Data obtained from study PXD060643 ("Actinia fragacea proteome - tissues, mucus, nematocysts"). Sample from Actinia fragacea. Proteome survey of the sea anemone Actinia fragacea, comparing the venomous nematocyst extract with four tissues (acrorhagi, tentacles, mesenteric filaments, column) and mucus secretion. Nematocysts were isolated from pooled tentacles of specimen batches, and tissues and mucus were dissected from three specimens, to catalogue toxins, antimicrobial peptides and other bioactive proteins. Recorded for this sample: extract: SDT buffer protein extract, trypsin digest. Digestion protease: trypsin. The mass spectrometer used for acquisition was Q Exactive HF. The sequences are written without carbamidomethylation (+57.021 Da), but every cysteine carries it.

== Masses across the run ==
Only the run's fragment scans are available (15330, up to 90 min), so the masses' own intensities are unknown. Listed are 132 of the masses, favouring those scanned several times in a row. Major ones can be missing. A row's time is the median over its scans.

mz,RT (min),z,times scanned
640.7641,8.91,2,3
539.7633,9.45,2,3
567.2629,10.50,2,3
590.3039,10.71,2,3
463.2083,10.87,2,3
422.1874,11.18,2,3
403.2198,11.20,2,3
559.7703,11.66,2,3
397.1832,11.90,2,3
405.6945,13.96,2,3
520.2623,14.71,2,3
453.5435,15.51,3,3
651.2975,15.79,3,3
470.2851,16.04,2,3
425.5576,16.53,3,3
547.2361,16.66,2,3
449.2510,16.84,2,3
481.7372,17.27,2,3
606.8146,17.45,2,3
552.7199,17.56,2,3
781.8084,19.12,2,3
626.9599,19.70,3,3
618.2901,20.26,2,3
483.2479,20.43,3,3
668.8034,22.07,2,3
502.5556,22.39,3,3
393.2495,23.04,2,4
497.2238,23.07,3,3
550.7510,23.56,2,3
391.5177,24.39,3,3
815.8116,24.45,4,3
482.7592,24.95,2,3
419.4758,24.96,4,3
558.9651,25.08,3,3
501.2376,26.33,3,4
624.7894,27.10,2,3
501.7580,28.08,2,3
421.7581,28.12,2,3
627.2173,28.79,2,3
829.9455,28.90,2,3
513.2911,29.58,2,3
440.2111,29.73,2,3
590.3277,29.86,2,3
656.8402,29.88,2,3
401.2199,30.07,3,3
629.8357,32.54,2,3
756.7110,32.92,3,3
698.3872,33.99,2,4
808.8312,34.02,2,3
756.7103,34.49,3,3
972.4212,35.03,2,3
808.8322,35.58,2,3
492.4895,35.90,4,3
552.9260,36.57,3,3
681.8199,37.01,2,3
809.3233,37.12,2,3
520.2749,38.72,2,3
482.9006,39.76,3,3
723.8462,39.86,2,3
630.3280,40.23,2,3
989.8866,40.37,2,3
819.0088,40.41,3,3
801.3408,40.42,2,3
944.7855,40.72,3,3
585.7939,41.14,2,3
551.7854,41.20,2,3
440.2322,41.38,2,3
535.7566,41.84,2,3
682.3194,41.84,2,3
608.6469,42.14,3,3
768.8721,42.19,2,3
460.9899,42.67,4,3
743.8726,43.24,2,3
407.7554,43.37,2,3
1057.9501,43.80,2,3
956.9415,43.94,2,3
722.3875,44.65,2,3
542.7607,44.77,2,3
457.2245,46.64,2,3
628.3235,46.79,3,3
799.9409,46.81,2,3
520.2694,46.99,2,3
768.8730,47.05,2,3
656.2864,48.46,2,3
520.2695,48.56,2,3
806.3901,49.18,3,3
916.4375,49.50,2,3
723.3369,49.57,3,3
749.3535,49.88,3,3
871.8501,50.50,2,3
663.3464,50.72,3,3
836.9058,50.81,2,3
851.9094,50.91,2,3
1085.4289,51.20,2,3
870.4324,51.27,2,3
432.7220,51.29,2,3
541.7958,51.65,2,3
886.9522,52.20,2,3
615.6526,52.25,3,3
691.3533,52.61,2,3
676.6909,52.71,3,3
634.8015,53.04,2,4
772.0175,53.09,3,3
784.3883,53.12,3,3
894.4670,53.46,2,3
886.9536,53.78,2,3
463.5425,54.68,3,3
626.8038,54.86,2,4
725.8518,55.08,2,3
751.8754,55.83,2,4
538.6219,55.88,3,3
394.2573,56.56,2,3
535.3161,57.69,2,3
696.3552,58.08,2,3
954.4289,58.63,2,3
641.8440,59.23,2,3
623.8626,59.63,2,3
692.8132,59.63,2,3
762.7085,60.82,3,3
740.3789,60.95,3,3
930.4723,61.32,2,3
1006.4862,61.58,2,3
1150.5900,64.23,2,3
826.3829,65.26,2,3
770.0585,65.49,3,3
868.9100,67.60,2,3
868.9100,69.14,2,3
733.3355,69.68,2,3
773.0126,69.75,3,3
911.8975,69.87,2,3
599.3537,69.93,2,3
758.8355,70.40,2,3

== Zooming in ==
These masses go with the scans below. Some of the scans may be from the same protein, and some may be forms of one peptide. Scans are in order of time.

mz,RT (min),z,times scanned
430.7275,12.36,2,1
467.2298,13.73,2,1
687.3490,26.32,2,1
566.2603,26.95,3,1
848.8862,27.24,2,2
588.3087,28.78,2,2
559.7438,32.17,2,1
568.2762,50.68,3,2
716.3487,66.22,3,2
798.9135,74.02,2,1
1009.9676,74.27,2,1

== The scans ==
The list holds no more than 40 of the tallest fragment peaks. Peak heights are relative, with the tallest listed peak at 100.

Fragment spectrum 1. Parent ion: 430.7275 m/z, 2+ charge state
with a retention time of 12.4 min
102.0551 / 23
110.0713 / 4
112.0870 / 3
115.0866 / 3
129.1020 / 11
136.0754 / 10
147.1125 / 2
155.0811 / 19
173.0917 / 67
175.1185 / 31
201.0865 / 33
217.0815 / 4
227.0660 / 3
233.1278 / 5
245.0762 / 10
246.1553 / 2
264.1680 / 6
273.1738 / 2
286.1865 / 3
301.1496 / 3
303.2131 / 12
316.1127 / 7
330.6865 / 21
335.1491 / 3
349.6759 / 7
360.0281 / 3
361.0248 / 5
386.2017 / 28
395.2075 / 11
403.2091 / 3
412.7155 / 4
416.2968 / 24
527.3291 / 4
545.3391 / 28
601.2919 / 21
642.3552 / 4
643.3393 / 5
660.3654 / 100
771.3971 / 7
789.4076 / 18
First choice: AEDELKR
Estimated confidence: 0.99
From: Tropomyosin-like (LOC116303629, A0A6P8IPS3, Actinia tenebrosa)
Fragment matches:
102.06 → imm(E)
112.09 → imm(R-NH3)
173.09 → a2
175.12 → y1
201.09 → b2
217.08 → ED-CO internal
227.07 → ED-H2O internal
245.08 → ED internal
264.17 → y4-H2O²⁺
273.17 → y4²⁺
286.19 → y2-NH3
303.21 → y2
316.11 → b3
330.69 → y5²⁺
386.20 → y6-H2O²⁺
395.21 → y6²⁺
416.30 → y3
527.33 → y4-H2O
545.34 → y4
642.36 → y5-H2O
643.34 → y5-NH3
660.37 → y5
771.40 → y6-H2O
789.41 → y6

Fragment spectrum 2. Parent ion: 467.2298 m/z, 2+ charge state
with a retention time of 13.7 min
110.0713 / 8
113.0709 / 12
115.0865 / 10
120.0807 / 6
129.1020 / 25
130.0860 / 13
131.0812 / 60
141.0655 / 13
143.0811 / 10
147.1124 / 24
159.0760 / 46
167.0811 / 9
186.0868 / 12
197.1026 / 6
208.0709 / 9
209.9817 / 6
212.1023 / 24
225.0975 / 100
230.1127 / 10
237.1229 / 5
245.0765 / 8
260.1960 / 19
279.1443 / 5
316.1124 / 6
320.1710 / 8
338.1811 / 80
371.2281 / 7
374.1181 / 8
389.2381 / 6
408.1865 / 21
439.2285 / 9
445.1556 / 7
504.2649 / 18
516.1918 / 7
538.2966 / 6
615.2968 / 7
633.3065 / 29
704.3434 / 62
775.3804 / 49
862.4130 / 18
First choice: ASAAEDELK
Estimated confidence: 0.99
From: Tropomyosin-like (LOC116303629, A0A6P8IPS3, Actinia tenebrosa)
Fragment matches:
115.09 → AA-CO internal
129.10 → y1-H2O
130.09 → y1-NH3
131.08 → a2
141.07 → b2-H2O
143.08 → AA internal
147.11 → y1
159.08 → b2
212.10 → b3-H2O
230.11 → b3
245.08 → ED internal
260.20 → y2
316.11 → AED internal
371.23 → y3-H2O
374.12 → EDE internal
389.24 → y3
445.16 → AEDE internal
504.26 → y4
615.30 → y5-H2O
633.31 → y5
704.34 → y6
775.38 → y7
862.41 → y8

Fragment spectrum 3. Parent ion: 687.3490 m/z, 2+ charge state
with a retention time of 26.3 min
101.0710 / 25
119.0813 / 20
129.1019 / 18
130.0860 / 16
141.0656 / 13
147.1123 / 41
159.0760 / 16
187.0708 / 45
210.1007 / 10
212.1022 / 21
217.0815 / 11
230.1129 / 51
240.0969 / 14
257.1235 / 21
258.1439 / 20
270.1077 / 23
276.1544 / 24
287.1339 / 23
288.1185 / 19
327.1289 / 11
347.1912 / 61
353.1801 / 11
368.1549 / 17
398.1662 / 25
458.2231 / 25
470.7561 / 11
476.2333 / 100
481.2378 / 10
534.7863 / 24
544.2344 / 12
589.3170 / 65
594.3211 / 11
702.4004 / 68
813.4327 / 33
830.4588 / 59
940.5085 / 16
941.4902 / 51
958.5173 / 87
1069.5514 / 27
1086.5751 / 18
First choice: ADTQQQLIEAEK
Estimated confidence: 0.99
From: Tropomyosin-like (LOC116303629, A0A6P8IPS3, Actinia tenebrosa)
Fragment matches:
101.07 → imm(Q)
129.10 → y1-H2O
130.09 → y1-NH3
147.11 → y1
159.08 → a2
187.07 → b2
212.10 → TQ-H2O internal
217.08 → DT internal
230.11 → TQ internal
257.12 → QQ internal
258.14 → y2-H2O
270.11 → b3-H2O
276.15 → y2
288.12 → b3
347.19 → y3
398.17 → b4-H2O
458.22 → y4-H2O
470.76 → y8-H2O²⁺
476.23 → y4
534.79 → y9-H2O²⁺
544.23 → b5
589.32 → y5
702.40 → y6
813.43 → y7-NH3
830.46 → y7
940.51 → y8-H2O
941.49 → y8-NH3
958.52 → y8
1069.55 → y9-NH3
1086.58 → y9

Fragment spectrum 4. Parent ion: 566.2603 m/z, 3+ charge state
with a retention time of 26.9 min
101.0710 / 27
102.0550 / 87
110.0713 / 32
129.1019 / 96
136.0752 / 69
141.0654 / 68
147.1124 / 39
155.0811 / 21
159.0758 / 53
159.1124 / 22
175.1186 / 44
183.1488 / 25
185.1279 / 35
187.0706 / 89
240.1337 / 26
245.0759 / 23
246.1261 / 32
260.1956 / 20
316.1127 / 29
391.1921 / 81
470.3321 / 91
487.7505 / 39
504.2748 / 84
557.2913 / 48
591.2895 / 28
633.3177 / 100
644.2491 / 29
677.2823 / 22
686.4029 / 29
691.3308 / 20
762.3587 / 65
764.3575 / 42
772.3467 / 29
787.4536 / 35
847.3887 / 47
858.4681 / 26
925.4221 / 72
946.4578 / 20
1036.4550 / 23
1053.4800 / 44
First choice: ADEAEKQYEEISER
Estimated confidence: 0.99
From: Tropomyosin-like (LOC116303629, A0A6P8IPS3, Actinia tenebrosa)
Fragment matches:
101.07 → imm(Q)
102.06 → imm(E)
136.08 → imm(Y)
159.08 → a2
175.12 → y1
187.07 → b2
245.08 → DE internal
316.11 → b3
391.19 → y3
504.27 → y4
591.29 → y9²⁺
633.32 → y5
691.33 → y11²⁺
762.36 → y6
772.35 → b7
925.42 → y7
1036.46 → y8-NH3
1053.48 → y8

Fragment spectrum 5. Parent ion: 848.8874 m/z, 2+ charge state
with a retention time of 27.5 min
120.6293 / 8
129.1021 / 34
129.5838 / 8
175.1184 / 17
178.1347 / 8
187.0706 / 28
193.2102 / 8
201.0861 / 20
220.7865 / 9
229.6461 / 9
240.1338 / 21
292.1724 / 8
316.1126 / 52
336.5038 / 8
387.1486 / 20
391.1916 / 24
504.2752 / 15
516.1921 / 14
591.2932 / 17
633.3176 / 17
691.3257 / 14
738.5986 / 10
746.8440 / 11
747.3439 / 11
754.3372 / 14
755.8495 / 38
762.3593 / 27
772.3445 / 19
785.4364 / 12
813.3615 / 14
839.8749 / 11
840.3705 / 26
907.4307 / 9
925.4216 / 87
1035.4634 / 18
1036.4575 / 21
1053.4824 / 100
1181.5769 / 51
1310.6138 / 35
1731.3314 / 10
Same neutral mass as scan 4, in a different charge state. The peaks in common include scan 4's y3, y4, y5, y6, y7, y8, y9²⁺ and y11²⁺.
First choice: ADEAEKQYEEISER
Estimated confidence: 0.99
From: Tropomyosin-like (LOC116303629, A0A6P8IPS3, Actinia tenebrosa)
Fragment matches:
175.12 → y1
187.07 → b2
201.09 → EA internal
316.11 → b3
387.15 → b4
391.19 → y3
504.28 → y4
516.19 → b5
591.29 → y9²⁺
633.32 → y5
691.33 → y11²⁺
746.84 → y12-H2O²⁺
747.34 → y12-NH3²⁺
754.34 → b7-H2O
755.85 → y12²⁺
762.36 → y6
772.34 → b7
813.36 → y13²⁺
839.87 → precursor-H2O²⁺
840.37 → precursor-NH3²⁺
925.42 → y7
1035.46 → y8-H2O
1036.46 → y8-NH3
1053.48 → y8
1181.58 → y9
1310.61 → y10

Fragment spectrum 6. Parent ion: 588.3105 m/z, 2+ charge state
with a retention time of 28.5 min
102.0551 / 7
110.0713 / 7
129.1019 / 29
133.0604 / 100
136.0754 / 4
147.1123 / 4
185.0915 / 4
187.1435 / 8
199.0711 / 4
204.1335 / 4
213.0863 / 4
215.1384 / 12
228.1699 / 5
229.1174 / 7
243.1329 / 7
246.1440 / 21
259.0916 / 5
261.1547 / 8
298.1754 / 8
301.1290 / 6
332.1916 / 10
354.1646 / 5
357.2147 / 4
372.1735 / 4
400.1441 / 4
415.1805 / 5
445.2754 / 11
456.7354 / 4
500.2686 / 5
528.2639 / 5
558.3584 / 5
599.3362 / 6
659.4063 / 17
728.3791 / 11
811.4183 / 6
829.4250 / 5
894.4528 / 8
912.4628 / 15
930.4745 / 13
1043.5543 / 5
First choice: VKEELETTLN
Estimated confidence: 0.99
From: Tropomyosin-like (LOC116303629, A0A6P8IPS3, Actinia tenebrosa)
Fragment matches:
102.06 → imm(E)
133.06 → y1
187.14 → TL-CO internal
215.14 → TL internal
228.17 → b2
229.12 → y2-NH3
243.13 → EL internal
246.14 → y2
259.09 → EE internal
354.16 → EEL-H2O internal
357.21 → b3
372.17 → EEL internal
456.74 → b8-H2O²⁺
500.27 → KEEL internal
599.34 → b5
728.38 → b6
811.42 → b7-H2O
829.43 → b7
912.46 → b8-H2O
930.47 → b8
1043.55 → b9

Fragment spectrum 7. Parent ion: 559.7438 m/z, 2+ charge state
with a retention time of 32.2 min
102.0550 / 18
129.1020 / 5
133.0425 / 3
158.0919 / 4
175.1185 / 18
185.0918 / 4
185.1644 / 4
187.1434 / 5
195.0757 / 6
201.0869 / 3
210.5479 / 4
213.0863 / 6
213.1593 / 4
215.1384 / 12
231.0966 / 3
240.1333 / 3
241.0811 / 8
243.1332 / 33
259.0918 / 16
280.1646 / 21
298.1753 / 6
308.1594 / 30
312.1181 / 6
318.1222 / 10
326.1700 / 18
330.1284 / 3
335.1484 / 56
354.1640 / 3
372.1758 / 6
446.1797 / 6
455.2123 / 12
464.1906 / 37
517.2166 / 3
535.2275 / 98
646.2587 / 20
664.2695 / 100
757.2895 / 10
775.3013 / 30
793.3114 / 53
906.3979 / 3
First choice: [Gln->pyro-Glu]-QTLEEAECR
Estimated confidence: 0.99
From: Tropomyosin-like (LOC116303629, A0A6P8IPS3, Actinia tenebrosa)
Fragment matches:
102.06 → imm(E)
133.04 → imm(C(cam))
158.09 → y1-NH3
175.12 → y1
185.09 → a2
187.14 → TL-CO internal
195.08 → b2-H2O
201.09 → EA internal
213.09 → b2
215.14 → TL internal
231.10 → EE-CO internal
241.08 → EE-H2O internal
243.13 → LE internal
259.09 → EE internal
298.18 → a3
308.16 → b3-H2O
312.12 → EEA-H2O internal
318.12 → y2-NH3
326.17 → b3
330.13 → EEA internal
335.15 → y2
354.16 → LEE-H2O internal
372.18 → LEE internal
446.18 → y3-H2O
455.21 → b4
464.19 → y3
517.22 → y4-H2O
535.23 → y4
646.26 → y5-H2O
664.27 → y5
775.30 → y6-H2O
793.31 → y6
906.40 → y7

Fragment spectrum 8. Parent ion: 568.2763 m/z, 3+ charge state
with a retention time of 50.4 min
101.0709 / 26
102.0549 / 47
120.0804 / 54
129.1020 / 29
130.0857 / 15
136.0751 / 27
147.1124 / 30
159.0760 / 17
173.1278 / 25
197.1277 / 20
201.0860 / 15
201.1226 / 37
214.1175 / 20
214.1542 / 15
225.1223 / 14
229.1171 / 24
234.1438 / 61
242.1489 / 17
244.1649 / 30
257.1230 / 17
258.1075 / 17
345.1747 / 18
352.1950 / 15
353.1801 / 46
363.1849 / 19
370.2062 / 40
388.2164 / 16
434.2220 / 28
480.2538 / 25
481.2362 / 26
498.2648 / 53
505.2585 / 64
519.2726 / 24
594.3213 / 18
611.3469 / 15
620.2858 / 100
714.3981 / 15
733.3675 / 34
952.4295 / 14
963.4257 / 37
First choice: QLQQLEDDLDAAESK
Estimated confidence: 0.99
From: Tropomyosin-like (LOC116303629, A0A6P8IPS3, Actinia tenebrosa)
Fragment matches:
101.07 → a1
102.05 → imm(E)
129.10 → y1-H2O
130.09 → y1-NH3
147.11 → y1
201.09 → AE internal
201.12 → DL-CO internal
214.15 → a2
225.12 → b2-NH3
229.12 → DL internal
234.14 → y2
242.15 → b2
257.12 → QQ internal
258.11 → DAA internal
345.17 → y3-H2O
352.20 → b3-H2O
353.18 → b3-NH3
363.18 → y3
370.21 → b3
434.22 → y4
480.25 → b4-H2O
481.24 → b4-NH3
498.26 → b4
505.26 → y5
594.32 → b5-NH3
611.35 → b5
620.29 → y6
733.37 → y7
952.43 → b8-H2O
963.43 → y9

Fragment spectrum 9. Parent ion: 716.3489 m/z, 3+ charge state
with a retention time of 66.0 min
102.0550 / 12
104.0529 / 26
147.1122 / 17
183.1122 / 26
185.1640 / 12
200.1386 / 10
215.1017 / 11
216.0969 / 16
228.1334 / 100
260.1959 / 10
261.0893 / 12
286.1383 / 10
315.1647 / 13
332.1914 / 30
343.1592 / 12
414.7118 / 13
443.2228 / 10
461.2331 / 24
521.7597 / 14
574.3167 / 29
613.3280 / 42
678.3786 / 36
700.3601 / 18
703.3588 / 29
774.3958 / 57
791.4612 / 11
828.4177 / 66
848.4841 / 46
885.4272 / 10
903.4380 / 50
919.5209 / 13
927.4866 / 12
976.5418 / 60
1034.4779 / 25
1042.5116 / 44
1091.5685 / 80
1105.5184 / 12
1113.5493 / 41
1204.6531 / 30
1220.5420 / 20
First choice: VRDLESQVDAMEAELENAK
Estimated confidence: 0.99
From: Tropomyosin-like (LOC116303629, A0A6P8IPS3, Actinia tenebrosa)
Fragment matches:
102.06 → imm(E)
104.05 → imm(M)
147.11 → y1
200.14 → y2-H2O
215.10 → VD internal
216.10 → SQ internal
228.13 → QV internal
261.09 → ME internal
286.14 → VDA internal
315.16 → y3-NH3
332.19 → y3
343.16 → QVD internal
414.71 → b7²⁺
443.22 → y4-H2O
461.23 → y4
521.76 → b9²⁺
574.32 → y5
613.33 → b5
700.36 → b6
703.36 → y6
774.40 → y7
828.42 → b7
885.43 → y8-H2O
903.44 → y8
927.49 → b8
1034.48 → y9
1042.51 → b9
1105.52 → y10
1113.55 → b10
1220.54 → y11

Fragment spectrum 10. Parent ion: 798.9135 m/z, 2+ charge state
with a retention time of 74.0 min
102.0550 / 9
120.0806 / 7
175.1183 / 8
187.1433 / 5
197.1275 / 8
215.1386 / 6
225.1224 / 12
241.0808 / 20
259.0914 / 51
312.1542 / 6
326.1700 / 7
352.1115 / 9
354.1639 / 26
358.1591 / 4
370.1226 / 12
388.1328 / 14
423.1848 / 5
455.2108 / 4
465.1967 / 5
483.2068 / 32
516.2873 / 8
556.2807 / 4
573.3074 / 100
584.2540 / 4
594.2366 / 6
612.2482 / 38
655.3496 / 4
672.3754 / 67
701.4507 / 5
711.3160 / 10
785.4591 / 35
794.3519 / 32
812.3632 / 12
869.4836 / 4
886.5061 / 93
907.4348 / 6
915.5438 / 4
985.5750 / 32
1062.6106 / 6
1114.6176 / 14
First choice: [Gln->pyro-Glu]-QLEEEVTLVGNNLR
Estimated confidence: 0.99
From: Tropomyosin-like (LOC116303629, A0A6P8IPS3, Actinia tenebrosa)
Fragment matches:
102.06 → imm(E)
175.12 → y1
187.14 → TL-CO internal
197.13 → a2
215.14 → TL internal
225.12 → b2
241.08 → EE-H2O internal
259.09 → EE internal
326.17 → a3
354.16 → b3
358.16 → EEV internal
370.12 → EEE-H2O internal
388.13 → EEE internal
455.21 → a4
465.20 → b4-H2O
483.21 → b4
516.29 → y4
556.28 → y5-NH3
573.31 → y5
584.25 → a5
594.24 → b5-H2O
612.25 → b5
655.35 → y6-NH3
672.38 → y6
711.32 → b6
785.46 → y7
794.35 → b7-H2O
812.36 → b7
869.48 → y8-NH3
886.51 → y8
907.43 → b8-H2O
985.58 → y9
1114.62 → y10

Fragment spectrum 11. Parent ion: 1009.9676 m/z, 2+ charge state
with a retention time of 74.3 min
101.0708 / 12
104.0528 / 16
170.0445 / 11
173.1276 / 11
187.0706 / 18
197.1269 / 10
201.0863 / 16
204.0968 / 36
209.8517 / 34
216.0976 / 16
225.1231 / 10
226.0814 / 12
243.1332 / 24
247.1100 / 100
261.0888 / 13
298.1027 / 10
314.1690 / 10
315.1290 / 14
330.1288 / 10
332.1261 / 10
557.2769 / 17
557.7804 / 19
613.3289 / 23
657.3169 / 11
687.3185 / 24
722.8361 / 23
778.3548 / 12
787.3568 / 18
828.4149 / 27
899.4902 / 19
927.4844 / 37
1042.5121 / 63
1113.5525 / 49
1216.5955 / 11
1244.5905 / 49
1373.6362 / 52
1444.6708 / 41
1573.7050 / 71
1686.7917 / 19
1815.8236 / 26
Against scan 9, the neutral mass is about 128.10 Da lighter. The peaks in common include scan 9's b5, b7, b8, b9 and b10.
First choice: VRDLESQVDAMEAELENA
Estimated confidence: 0.99
From: Tropomyosin-like (LOC116303629, A0A6P8IPS3, Actinia tenebrosa)
Fragment matches:
101.07 → imm(Q)
104.05 → imm(M)
187.07 → y2-NH3
201.09 → EA internal
204.10 → y2
216.10 → SQ internal
225.12 → LE-H2O internal
243.13 → LE internal
261.09 → ME internal
314.17 → AEL internal
315.13 → y3-H2O
330.13 → EAE internal
332.13 → AME internal
557.28 → b10²⁺
557.78 → b10²⁺ M+1
613.33 → b5
687.32 → b12²⁺
722.84 → b13²⁺
778.35 → b14-H2O²⁺
787.36 → b14²⁺
828.41 → b7
899.49 → a8
927.48 → b8
1042.51 → b9
1113.55 → b10
1216.60 → a11
1244.59 → b11
1373.64 → b12
1444.67 → b13
1573.71 → b14
1686.79 → b15
1815.82 → b16

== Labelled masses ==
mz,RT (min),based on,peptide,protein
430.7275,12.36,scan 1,AEDELKR,Tropomyosin-like (A0A6P8IPS3)
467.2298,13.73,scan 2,ASAAEDELK,Tropomyosin-like (A0A6P8IPS3)
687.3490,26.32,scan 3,ADTQQQLIEAEK,Tropomyosin-like (A0A6P8IPS3)
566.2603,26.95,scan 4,ADEAEKQYEEISER,Tropomyosin-like (A0A6P8IPS3)
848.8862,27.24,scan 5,ADEAEKQYEEISER,Tropomyosin-like (A0A6P8IPS3)
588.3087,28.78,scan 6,VKEELETTLN,Tropomyosin-like (A0A6P8IPS3)
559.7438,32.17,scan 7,[Gln->pyro-Glu]-QTLEEAECR,Tropomyosin-like (A0A6P8IPS3)
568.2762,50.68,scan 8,QLQQLEDDLDAAESK,Tropomyosin-like (A0A6P8IPS3)
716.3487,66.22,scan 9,VRDLESQVDAMEAELENAK,Tropomyosin-like (A0A6P8IPS3)
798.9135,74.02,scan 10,[Gln->pyro-Glu]-QLEEEVTLVGNNLR,Tropomyosin-like (A0A6P8IPS3)
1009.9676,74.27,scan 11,VRDLESQVDAMEAELENA,Tropomyosin-like (A0A6P8IPS3)

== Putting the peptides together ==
- Scans 1, 2, 3, 4, 5, 6, 7, 8, 9, 10 and 11: 10 peptides of Tropomyosin-like (LOC116303629, A0A6P8IPS3, Actinia tenebrosa). These scans cover residues 13-31, 49-63, 65-76, 113-126, 150-163, 204-222 and 228-237 of its 242 residues.